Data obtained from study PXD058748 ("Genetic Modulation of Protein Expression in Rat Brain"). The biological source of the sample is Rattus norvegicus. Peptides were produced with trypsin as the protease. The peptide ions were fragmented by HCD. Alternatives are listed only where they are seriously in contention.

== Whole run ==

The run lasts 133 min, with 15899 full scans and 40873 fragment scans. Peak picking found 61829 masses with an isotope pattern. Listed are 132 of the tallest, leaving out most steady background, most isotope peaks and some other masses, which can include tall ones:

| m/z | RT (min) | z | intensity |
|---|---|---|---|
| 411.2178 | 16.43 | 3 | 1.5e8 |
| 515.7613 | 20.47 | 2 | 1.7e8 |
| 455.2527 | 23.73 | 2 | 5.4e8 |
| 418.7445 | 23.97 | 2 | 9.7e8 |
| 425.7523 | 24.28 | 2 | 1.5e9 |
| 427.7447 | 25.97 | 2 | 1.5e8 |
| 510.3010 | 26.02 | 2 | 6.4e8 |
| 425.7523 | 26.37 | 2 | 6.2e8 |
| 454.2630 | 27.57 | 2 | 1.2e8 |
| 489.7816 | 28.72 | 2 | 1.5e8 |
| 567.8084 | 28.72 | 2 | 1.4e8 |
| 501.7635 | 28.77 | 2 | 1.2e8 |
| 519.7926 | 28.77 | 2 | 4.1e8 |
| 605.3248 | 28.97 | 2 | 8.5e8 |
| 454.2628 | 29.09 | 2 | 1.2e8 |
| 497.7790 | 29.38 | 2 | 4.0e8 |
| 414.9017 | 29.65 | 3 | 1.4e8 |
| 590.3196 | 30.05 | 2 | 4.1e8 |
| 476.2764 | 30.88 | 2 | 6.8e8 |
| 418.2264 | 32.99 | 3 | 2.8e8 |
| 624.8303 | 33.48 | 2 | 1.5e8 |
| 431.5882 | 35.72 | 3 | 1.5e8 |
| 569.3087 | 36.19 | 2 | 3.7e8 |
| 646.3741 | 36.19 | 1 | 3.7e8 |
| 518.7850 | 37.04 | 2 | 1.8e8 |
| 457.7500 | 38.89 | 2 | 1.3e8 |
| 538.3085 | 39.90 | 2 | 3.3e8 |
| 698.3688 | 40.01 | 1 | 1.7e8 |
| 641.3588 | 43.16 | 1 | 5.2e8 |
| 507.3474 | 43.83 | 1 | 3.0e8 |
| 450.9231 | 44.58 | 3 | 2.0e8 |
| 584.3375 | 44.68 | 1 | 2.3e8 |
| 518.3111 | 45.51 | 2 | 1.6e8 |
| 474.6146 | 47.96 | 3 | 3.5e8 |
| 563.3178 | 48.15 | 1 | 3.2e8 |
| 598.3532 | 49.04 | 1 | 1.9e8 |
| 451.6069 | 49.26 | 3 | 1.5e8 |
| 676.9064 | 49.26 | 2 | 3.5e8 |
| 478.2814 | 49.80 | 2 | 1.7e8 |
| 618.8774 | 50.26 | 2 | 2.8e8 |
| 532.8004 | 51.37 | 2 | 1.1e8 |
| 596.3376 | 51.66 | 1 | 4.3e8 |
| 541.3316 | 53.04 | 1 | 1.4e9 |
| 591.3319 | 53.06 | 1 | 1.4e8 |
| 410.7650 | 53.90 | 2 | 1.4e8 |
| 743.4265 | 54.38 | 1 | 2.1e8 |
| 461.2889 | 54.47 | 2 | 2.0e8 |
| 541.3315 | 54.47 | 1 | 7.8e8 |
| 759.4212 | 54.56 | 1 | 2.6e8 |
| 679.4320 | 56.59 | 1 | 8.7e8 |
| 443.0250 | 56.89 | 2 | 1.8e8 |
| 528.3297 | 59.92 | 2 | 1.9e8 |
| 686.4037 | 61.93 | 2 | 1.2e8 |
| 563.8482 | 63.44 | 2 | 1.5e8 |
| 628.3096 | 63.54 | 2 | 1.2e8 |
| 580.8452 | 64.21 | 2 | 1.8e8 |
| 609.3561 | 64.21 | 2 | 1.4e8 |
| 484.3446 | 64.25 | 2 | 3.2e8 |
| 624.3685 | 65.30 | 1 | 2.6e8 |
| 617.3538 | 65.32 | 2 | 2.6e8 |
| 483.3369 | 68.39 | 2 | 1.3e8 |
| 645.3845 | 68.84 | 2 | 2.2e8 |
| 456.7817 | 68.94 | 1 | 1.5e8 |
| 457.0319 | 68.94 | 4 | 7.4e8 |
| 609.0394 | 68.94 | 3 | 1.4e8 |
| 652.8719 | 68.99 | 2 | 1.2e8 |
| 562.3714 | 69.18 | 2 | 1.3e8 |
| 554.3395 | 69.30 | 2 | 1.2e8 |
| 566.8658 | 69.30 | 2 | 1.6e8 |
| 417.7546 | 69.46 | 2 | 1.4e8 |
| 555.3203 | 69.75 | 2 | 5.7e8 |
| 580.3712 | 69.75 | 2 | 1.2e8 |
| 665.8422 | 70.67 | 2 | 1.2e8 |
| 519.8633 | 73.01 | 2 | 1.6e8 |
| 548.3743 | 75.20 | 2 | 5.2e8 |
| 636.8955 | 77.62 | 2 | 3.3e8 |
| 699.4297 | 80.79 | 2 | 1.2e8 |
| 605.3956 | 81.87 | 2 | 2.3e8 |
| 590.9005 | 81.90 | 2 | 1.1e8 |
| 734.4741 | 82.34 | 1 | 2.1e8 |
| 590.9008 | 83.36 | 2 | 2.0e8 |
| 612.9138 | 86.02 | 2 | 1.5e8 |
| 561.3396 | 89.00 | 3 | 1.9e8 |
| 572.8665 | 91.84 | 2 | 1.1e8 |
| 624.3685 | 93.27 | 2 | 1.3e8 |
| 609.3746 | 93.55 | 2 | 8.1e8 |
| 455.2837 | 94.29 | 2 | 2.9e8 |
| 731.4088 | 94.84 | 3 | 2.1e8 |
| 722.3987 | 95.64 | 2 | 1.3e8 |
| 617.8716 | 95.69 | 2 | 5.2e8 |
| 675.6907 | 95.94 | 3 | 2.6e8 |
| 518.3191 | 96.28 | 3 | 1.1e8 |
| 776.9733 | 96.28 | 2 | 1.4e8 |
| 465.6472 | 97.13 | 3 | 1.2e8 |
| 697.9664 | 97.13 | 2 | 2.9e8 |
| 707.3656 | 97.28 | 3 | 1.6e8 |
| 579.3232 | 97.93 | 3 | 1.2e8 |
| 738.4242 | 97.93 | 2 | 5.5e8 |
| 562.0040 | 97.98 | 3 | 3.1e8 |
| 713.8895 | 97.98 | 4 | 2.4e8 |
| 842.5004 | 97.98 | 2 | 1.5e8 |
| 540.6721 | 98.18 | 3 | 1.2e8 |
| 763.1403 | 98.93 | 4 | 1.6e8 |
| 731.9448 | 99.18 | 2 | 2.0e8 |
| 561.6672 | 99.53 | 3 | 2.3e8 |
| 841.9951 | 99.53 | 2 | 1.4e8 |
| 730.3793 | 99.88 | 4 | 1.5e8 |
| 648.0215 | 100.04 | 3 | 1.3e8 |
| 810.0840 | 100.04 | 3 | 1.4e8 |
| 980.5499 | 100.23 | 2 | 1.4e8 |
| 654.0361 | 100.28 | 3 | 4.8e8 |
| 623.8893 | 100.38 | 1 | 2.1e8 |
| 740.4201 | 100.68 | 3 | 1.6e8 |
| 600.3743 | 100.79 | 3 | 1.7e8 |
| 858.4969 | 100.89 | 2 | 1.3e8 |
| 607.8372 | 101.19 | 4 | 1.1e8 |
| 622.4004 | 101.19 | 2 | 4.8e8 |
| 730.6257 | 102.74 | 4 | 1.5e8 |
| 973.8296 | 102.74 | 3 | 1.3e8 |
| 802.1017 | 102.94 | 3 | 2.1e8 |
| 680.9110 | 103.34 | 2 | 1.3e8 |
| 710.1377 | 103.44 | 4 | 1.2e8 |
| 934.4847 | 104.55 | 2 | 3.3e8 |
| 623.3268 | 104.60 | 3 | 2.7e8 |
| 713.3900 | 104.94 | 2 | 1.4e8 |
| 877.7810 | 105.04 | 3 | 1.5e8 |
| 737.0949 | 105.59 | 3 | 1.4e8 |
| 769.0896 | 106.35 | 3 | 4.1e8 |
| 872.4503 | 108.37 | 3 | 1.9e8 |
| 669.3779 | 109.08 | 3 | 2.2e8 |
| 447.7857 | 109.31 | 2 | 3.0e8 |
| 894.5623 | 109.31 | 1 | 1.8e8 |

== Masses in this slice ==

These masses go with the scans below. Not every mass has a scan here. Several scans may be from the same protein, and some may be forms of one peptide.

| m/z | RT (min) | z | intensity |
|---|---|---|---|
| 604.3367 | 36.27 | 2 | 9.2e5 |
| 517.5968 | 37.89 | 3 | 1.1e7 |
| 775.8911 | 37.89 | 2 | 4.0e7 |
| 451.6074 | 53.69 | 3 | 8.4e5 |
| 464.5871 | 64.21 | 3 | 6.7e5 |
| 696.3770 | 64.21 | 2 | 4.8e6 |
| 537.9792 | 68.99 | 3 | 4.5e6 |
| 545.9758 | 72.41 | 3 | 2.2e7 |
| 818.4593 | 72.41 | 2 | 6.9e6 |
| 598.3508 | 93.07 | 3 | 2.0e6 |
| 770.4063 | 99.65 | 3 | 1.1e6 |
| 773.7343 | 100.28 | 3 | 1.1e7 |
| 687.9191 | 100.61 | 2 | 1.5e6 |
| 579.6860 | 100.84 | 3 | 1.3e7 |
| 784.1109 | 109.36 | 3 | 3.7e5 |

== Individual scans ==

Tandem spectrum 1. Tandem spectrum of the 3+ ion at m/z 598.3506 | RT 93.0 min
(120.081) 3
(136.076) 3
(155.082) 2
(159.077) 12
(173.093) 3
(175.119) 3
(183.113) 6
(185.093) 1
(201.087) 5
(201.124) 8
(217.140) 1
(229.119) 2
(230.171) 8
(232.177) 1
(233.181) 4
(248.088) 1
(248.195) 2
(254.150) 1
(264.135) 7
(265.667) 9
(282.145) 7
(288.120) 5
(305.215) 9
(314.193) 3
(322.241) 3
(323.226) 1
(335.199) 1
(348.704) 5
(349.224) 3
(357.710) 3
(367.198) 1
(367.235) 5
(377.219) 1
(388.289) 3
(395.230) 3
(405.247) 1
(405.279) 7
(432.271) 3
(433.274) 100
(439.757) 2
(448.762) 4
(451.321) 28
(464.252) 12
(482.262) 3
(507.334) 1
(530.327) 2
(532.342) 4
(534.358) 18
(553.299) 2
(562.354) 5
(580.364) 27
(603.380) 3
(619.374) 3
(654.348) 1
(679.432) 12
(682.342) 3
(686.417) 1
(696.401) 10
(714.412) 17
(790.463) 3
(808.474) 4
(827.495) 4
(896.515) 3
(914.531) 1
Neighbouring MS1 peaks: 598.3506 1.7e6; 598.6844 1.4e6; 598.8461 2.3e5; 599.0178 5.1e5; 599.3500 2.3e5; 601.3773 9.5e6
Identified fragments: {"451.321": "y1 +K[TMTpro]", "580.364": "y2 +E", "679.432": "y3 +V", "808.474": "y4 +E", "433.274": "b1 +[TMTpro]-Q", "530.327": "b2 +P", "714.412": "b4 +PS", "827.495": "b5 +I", "914.531": "b6 +S", "562.354": "y2-H2O", "790.463": "y4-H2O", "696.401": "b4-H2O", "896.515": "b6-H2O", "405.279": "a1", "686.417": "a4", "159.077": "int SA", "173.093": "int AE-CO", "183.113": "int SI-H2O", "185.093": "int PS", "201.087": "int AE", "201.124": "int SI", "229.119": "int EV", "264.135": "int PPS-H2O", "282.145": "int PPS", "288.120": "int SAE", "395.230": "int PPSI", "482.262": "int PPSIS", "553.299": "int PPSISA", "305.215": "tag ion"}
Peptide: [TMTpro]-QPPSISAEVEK[TMTpro] (confidence 99%)

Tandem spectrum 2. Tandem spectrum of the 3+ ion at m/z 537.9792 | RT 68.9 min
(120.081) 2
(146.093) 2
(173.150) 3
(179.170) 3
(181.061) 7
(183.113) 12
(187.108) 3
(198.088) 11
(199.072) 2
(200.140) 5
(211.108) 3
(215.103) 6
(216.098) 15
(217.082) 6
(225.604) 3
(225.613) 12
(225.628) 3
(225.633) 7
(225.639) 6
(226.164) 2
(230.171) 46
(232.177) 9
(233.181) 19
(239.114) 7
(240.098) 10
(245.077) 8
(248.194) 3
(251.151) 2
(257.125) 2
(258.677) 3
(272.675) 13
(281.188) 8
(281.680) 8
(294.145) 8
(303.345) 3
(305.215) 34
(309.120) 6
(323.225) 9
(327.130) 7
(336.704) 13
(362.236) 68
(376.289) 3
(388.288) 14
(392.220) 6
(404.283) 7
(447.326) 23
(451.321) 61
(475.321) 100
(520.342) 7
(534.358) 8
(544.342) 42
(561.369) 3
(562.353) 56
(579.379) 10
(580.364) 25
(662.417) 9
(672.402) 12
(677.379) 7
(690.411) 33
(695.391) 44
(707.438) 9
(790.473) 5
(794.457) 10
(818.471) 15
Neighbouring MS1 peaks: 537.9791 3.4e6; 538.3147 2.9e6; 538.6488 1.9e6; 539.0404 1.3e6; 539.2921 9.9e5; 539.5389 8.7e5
Identified fragments: {"451.321": "y1 +K[TMTpro]", "226.164": "y1^2", "580.364": "y2 +E", "695.391": "y3 +D", "794.457": "y4 +V", "362.236": "b1 +[TMTpro]-G", "475.321": "b2 +L", "562.353": "b3 +S", "690.411": "b4 +Q", "818.471": "b5 +Q", "281.680": "y2-H2O^2", "677.379": "y3-H2O", "544.342": "b3-H2O", "672.402": "b4-H2O", "447.326": "a2", "534.358": "a3", "662.417": "a4", "790.473": "a5", "187.108": "int VD-CO", "198.088": "int SQ-H2O", "215.103": "int VD", "216.098": "int SQ", "217.082": "int DE-CO", "245.077": "int DE", "257.125": "int QQ", "305.215": "tag ion"}
Peptide: [TMTpro]-GLSQQVDEK[TMTpro] (confidence 99%)

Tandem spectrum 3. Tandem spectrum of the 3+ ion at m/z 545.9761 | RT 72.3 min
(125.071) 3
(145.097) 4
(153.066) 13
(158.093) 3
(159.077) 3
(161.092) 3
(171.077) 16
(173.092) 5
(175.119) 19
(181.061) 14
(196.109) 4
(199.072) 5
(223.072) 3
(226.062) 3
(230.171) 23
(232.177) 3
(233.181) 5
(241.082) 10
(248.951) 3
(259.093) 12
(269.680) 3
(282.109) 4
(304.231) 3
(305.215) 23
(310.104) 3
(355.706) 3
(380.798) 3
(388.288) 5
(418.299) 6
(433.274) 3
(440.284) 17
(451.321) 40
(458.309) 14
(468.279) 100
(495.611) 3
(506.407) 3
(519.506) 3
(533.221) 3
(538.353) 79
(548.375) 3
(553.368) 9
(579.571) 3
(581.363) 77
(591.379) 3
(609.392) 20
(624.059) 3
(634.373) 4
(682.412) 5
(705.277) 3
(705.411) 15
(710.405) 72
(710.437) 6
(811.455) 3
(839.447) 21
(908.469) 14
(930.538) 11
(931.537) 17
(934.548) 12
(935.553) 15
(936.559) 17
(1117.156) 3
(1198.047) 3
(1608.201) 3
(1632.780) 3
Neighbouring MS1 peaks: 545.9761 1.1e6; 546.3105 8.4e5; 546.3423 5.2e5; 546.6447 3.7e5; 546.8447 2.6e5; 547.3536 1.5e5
Identified fragments: {"451.321": "y1 +K[TMTpro]", "538.353": "y2 +S", "269.680": "y2^2", "609.392": "y3 +A", "710.437": "y4 +T", "468.279": "b1 +[TMTpro]-Y", "581.363": "b2 +I", "710.405": "b3 +E", "839.447": "b4 +E", "591.379": "y3-H2O", "908.469": "b5-H2O", "440.284": "a1", "553.368": "a2", "682.412": "a3", "811.455": "a4", "145.097": "int TA-CO", "159.077": "int AS", "173.092": "int TA", "241.082": "int EE-H2O", "259.093": "int EE", "305.215": "tag ion"}
Peptide: [TMTpro]-YIEESTASK[TMTpro] (confidence 99%)

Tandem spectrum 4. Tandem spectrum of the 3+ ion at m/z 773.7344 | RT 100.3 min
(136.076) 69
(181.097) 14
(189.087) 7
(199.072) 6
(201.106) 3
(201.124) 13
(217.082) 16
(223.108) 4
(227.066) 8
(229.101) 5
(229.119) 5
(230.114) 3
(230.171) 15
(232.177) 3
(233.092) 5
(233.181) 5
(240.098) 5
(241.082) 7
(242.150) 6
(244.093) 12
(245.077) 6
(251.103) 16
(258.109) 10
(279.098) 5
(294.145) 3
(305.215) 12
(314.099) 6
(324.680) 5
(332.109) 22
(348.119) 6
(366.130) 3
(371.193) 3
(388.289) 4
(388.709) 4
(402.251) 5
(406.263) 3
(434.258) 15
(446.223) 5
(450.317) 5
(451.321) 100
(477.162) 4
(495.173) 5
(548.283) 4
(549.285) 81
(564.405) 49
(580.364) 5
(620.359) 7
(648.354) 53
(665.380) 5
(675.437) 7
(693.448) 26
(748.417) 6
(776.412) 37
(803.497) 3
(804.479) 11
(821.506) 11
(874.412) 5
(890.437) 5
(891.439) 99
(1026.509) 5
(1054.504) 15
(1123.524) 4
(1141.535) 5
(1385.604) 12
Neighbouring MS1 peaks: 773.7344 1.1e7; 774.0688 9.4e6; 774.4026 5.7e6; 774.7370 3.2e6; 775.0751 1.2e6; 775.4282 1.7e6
Identified fragments: {"451.321": "y1 +K[TMTpro]", "564.405": "y2 +I", "693.448": "y3 +E", "821.506": "y4 +Q", "434.258": "b1 +[TMTpro]-E", "549.285": "b2 +D", "648.354": "b3 +V", "776.412": "b4 +Q", "891.439": "b5 +D", "1054.504": "b6 +Y", "1141.535": "b7 +S", "1385.604": "b9 +ED", "675.437": "y3-H2O", "803.497": "y4-H2O", "804.479": "y4-NH3", "402.251": "y4-H2O^2", "874.412": "b5-NH3", "1123.524": "b7-H2O", "406.263": "a1", "620.359": "a3", "748.417": "a4", "1026.509": "a6", "189.087": "int SE-CO", "199.072": "int SE-H2O", "201.124": "int DL-CO", "217.082": "int SE", "223.108": "int YS-CO", "227.066": "int ED-H2O", "229.119": "int DL", "230.114": "int QE-CO", "233.092": "int YS-H2O", "240.098": "int QE-H2O", "242.150": "int LQ", "244.093": "int QD", "245.077": "int ED", "251.103": "int YS", "258.109": "int QE", "279.098": "int DY", "314.099": "int SED-H2O", "332.109": "int SED", "348.119": "int DYS-H2O", "366.130": "int DYS", "371.193": "int LQE", "495.173": "int DYSE", "136.076": "immonium Y", "305.215": "tag ion"}
Peptide: [TMTpro]-EDVQDYSEDLQEIK[TMTpro] (confidence 99%)

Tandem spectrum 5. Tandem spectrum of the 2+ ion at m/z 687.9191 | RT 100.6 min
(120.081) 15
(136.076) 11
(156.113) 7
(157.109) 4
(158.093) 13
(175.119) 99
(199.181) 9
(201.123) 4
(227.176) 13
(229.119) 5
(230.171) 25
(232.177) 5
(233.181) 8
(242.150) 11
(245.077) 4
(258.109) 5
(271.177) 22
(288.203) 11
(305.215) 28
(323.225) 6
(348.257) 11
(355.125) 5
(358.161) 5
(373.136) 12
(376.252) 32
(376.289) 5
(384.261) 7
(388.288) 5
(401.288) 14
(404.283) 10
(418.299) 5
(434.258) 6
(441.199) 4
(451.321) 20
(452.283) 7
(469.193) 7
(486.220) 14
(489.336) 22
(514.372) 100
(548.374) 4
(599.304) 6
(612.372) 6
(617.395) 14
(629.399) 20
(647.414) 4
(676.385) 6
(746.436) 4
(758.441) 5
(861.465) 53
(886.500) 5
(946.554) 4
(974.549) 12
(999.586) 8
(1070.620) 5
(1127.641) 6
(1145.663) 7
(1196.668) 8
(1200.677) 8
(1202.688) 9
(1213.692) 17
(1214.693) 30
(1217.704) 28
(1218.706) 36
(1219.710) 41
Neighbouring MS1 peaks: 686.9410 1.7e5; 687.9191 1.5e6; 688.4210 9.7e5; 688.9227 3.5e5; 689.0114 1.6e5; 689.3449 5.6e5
Identified fragments: {"175.119": "y1 +R", "288.203": "y2 +L", "401.288": "y3 +L", "514.372": "y4 +I", "629.399": "y5 +D", "758.441": "y6 +E", "886.500": "y7 +Q", "999.586": "y8 +L", "376.252": "b1 +[TMTpro]-A", "489.336": "b2 +L", "617.395": "b3 +Q", "746.436": "b4 +E", "861.465": "b5 +D", "974.549": "b6 +I", "157.109": "y1-H2O", "158.093": "y1-NH3", "271.177": "y2-NH3", "384.261": "y3-NH3", "612.372": "y5-NH3", "348.257": "a1", "946.554": "a6", "199.181": "int IL-CO", "201.123": "int DI-CO", "227.176": "int IL", "229.119": "int DI", "242.150": "int LQ", "245.077": "int ED", "258.109": "int QE", "355.125": "int QED-H2O", "358.161": "int EDI", "373.136": "int QED", "486.220": "int LQED", "305.215": "tag ion"}
Peptide: [TMTpro]-ALQEDILLR (confidence 99%)

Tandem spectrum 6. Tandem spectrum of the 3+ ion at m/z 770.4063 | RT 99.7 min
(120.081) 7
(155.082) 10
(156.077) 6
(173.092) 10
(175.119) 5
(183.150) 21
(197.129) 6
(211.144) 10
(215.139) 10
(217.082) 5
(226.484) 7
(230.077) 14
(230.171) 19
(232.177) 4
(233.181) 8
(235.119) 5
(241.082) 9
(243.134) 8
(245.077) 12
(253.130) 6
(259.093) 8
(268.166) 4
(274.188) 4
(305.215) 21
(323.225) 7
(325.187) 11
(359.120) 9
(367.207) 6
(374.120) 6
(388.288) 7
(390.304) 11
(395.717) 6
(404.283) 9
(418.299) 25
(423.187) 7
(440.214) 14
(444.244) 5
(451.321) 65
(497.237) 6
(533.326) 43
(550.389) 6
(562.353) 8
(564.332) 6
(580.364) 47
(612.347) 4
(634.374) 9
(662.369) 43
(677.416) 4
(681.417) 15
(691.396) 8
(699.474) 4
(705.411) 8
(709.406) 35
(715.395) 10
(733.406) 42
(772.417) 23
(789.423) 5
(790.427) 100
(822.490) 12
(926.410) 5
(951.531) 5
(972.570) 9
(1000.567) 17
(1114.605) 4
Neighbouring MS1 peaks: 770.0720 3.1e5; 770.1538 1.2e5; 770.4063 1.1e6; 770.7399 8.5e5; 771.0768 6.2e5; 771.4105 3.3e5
Identified fragments: {"451.321": "y1 +K[TMTpro]", "580.364": "y2 +E", "709.406": "y3 +E", "822.490": "y4 +L", "951.531": "y5 +E", "418.299": "b1 +[TMTpro]-I", "533.326": "b2 +D", "662.369": "b3 +E", "733.406": "b4 +A", "790.427": "b5 +G", "1000.567": "b7 +PL", "1114.605": "b8 +N", "562.353": "y2-H2O", "691.396": "y3-H2O", "715.395": "b4-H2O", "772.417": "b5-H2O", "390.304": "a1", "634.374": "a3", "705.411": "a4", "972.570": "a7", "155.082": "int GP", "183.150": "int PL-CO", "211.144": "int PL", "215.139": "int EL-CO", "217.082": "int DE-CO", "230.077": "int ND", "241.082": "int EE-H2O", "243.134": "int EL", "245.077": "int DE", "259.093": "int EE", "268.166": "int GPL", "325.187": "int PLN", "359.120": "int NDE", "374.120": "int DEE", "440.214": "int PLND", "305.215": "tag ion"}
Peptide: [TMTpro]-IDEAGPLNDEELEEK[TMTpro] (confidence 99%)

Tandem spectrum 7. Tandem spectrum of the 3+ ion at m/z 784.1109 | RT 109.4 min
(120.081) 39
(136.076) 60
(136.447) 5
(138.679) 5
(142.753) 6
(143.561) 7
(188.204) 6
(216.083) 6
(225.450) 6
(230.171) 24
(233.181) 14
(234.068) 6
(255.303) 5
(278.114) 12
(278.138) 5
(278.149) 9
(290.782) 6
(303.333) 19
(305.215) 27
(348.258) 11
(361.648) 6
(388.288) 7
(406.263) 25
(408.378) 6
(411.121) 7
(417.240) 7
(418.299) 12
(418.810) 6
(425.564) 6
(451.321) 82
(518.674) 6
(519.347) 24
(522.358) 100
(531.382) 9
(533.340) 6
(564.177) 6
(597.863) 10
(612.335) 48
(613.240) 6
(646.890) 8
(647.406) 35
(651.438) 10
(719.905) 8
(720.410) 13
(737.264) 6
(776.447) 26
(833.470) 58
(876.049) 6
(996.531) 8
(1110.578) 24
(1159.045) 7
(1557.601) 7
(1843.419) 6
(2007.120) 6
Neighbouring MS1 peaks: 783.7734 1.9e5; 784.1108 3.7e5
Identified fragments: {"451.321": "y1 +K[TMTpro]", "651.438": "y3 +SL", "406.263": "b1 +[TMTpro]-T", "519.347": "b2 +L", "647.406": "b3 +Q", "776.447": "b4 +E", "833.470": "b5 +G", "996.531": "b6 +Y", "1110.578": "b7 +N", "278.114": "int YN", "120.081": "immonium F", "136.076": "immonium Y", "305.215": "tag ion"}
Peptide: [TMTpro]-TLQEGYNLLFSESLK[TMTpro] (confidence 99%)

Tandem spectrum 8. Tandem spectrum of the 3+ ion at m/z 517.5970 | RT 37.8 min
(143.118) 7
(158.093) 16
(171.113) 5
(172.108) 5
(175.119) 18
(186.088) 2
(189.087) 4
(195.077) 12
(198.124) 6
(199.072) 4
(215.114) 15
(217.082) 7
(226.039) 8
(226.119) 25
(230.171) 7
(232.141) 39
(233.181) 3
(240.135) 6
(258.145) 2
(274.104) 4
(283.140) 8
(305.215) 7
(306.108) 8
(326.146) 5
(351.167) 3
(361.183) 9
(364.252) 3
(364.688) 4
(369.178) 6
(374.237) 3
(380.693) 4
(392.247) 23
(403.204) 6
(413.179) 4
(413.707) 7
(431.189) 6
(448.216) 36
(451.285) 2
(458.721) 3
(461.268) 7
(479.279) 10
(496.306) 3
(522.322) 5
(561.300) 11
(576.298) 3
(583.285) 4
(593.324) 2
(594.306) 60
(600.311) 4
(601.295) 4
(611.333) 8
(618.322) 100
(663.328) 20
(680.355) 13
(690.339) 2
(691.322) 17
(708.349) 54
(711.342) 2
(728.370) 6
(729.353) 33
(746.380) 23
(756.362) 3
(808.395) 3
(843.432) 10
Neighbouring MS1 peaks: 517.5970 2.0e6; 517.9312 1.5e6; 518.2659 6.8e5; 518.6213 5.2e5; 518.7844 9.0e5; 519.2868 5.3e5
Identified fragments: {"175.119": "y1 +R", "232.141": "y2 +G", "361.183": "y3 +E", "448.216": "y4 +S", "561.300": "y5 +L", "618.322": "y6 +G", "746.380": "y7 +Q", "843.432": "y8 +P", "392.247": "b1 +[TMTpro]-S", "479.279": "b2 +S", "594.306": "b3 +D", "708.349": "b4 +N", "158.093": "y1-NH3", "215.114": "y2-NH3", "431.189": "y4-NH3", "600.311": "y6-H2O", "601.295": "y6-NH3", "728.370": "y7-H2O", "729.353": "y7-NH3", "364.688": "y7-H2O^2", "413.707": "y8-NH3^2", "461.268": "b2-H2O", "576.298": "b3-H2O", "690.339": "b4-H2O", "691.322": "b4-NH3", "364.252": "a1", "451.285": "a2", "680.355": "a4", "143.118": "int GL-CO", "171.113": "int GL", "186.088": "int QG", "189.087": "int SE-CO", "198.124": "int PQ-CO", "199.072": "int SE-H2O", "217.082": "int SE", "226.119": "int PQ", "240.135": "int GLS-H2O", "258.145": "int GLS", "274.104": "int SEG", "283.140": "int PQG", "305.215": "tag ion"}
Peptide: [TMTpro]-SSDNPQGLSEGR (confidence 99%)

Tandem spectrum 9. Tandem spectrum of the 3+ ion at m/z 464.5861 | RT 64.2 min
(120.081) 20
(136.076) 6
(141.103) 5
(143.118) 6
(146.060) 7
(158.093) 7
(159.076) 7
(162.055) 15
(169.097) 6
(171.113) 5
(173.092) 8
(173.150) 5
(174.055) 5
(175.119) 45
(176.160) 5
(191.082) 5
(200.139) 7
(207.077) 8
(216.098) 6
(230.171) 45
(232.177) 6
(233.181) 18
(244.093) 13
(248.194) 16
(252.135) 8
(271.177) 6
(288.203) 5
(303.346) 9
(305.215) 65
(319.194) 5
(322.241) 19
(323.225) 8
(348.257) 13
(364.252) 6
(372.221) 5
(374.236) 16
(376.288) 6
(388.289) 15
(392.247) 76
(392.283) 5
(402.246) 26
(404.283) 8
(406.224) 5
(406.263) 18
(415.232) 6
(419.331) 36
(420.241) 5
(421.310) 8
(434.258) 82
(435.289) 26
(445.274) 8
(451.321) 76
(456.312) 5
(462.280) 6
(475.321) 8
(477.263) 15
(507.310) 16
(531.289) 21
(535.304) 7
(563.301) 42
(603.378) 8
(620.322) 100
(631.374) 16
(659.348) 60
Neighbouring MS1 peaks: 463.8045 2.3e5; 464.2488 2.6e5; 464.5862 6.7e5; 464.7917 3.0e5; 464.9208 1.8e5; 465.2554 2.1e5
Identified fragments: {"175.119": "y1 +R", "288.203": "y2 +L", "402.246": "y3 +N", "531.289": "y4 +E", "659.348": "y6 +GA", "415.232": "y8^2 +GL", "434.258": "b1 +[TMTpro]-E", "563.301": "b2 +E", "620.322": "b3 +G", "158.093": "y1-NH3", "271.177": "y2-NH3", "406.224": "y8-H2O^2", "406.263": "a1", "535.304": "a2", "305.215": "tag ion"}
Peptide: [TMTpro]-EEGLGAENLR (confidence 99%)

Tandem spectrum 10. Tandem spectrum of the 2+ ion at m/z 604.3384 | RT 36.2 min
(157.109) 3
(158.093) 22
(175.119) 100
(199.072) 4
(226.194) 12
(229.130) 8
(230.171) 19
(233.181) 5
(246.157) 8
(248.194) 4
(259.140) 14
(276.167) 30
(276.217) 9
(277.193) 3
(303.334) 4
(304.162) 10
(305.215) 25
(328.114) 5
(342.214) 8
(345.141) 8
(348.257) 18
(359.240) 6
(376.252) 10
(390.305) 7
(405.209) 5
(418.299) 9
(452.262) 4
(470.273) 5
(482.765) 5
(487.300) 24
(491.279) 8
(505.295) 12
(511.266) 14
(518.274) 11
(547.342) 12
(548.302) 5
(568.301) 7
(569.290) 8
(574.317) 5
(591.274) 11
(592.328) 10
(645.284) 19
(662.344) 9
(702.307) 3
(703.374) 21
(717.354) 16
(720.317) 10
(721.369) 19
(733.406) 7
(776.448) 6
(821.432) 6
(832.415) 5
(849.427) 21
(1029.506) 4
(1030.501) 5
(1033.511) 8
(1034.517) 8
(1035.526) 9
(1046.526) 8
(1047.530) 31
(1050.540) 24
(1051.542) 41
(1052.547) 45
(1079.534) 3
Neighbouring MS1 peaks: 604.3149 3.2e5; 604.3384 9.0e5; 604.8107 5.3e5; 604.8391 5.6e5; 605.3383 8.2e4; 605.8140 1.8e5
Identified fragments: {"175.119": "y1 +R", "246.157": "y2 +A", "359.240": "y3 +L", "487.300": "y4 +Q", "703.374": "y6 +SE", "832.415": "y7 +E", "376.252": "b1 +[TMTpro]-A", "505.295": "b2 +E", "592.328": "b3 +S", "721.369": "b4 +E", "849.427": "b5 +Q", "157.109": "y1-H2O", "158.093": "y1-NH3", "229.130": "y2-NH3", "342.214": "y3-NH3", "470.273": "y4-NH3", "574.317": "b3-H2O", "348.257": "a1", "821.432": "a5", "345.141": "int SEQ", "305.215": "tag ion"}
Peptide: [TMTpro]-AESEQLAR (confidence 90%)

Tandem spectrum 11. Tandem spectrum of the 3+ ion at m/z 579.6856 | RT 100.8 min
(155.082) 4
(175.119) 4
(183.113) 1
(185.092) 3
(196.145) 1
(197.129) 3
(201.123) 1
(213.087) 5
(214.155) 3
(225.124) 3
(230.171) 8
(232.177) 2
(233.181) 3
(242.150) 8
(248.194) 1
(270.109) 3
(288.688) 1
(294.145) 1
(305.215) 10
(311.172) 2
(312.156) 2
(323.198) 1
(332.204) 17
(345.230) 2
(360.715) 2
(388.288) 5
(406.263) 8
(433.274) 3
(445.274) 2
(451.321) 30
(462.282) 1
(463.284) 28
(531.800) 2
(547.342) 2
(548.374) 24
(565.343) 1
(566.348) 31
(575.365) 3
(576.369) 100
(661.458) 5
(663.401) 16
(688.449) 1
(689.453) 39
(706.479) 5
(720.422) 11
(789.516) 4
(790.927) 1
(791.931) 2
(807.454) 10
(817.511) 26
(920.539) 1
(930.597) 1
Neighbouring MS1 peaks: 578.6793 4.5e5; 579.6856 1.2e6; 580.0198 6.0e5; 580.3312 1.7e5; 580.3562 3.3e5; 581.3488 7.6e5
Identified fragments: {"451.321": "y1 +K[TMTpro]", "566.348": "y2 +D", "663.401": "y3 +P", "332.204": "y3^2", "720.422": "y4 +G", "360.715": "y4^2", "807.454": "y5 +S", "920.539": "y6 +L", "406.263": "b1 +[TMTpro]-T", "463.284": "b2 +G", "576.369": "b3 +L", "689.453": "b4 +L", "817.511": "b5 +Q", "930.597": "b6 +L", "323.198": "y3-H2O^2", "445.274": "b2-H2O", "548.374": "a3", "661.458": "a4", "789.516": "a5", "155.082": "int GP", "183.113": "int LS-H2O", "185.092": "int PD-CO", "201.123": "int LS", "213.087": "int PD", "214.155": "int LQ-CO", "242.150": "int LQ", "270.109": "int GPD", "305.215": "tag ion"}
Peptide: [TMTpro]-TGLLQLSGPDK[TMTpro] (confidence 99%)

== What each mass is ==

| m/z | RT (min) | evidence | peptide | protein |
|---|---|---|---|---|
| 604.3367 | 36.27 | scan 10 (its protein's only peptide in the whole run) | [TMTpro]-AESEQLAR | Rock1 (rests on one peptide) |
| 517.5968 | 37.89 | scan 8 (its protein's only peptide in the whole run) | [TMTpro]-SSDNPQGLSEGR | Map2 (rests on one peptide) |
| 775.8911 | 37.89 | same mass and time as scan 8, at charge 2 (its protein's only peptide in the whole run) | [TMTpro]-SSDNPQGLSEGR | Map2 (rests on one peptide) |
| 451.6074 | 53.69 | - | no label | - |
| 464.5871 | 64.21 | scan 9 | [TMTpro]-EEGLGAENLR | Acaca |
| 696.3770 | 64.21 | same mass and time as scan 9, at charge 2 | [TMTpro]-EEGLGAENLR | Acaca |
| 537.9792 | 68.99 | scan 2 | [TMTpro]-GLSQQVDEK[TMTpro] | Dst |
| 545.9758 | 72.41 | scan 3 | [TMTpro]-YIEESTASK[TMTpro] | Letm1 |
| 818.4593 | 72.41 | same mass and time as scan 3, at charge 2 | [TMTpro]-YIEESTASK[TMTpro] | Letm1 |
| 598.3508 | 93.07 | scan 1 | [TMTpro]-QPPSISAEVEK[TMTpro] | Dst |
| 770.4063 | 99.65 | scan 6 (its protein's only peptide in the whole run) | [TMTpro]-IDEAGPLNDEELEEK[TMTpro] | Smarca5 (rests on one peptide) |
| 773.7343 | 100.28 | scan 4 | [TMTpro]-EDVQDYSEDLQEIK[TMTpro] | Letm1 |
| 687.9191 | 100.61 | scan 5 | [TMTpro]-ALQEDILLR | Dst |
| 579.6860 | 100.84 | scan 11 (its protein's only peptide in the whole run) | [TMTpro]-TGLLQLSGPDK[TMTpro] | Itih4 (rests on one peptide) |
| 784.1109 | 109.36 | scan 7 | [TMTpro]-TLQEGYNLLFSESLK[TMTpro] | Dst |

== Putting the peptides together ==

- Scans 1, 2, 5 and 7: 4 peptides of Dystonin (Dst, A0A8I5ZQD4). These scans cover residues 1697-1711, 5247-5255, 5748-5756 and 6163-6173 of its 7701 residues.
- Scans 3 and 4: 2 peptides of Mitochondrial proton/calcium exchanger protein (Letm1, Q5XIN6). These scans cover residues 573-586 and 597-605 of its 739 residues.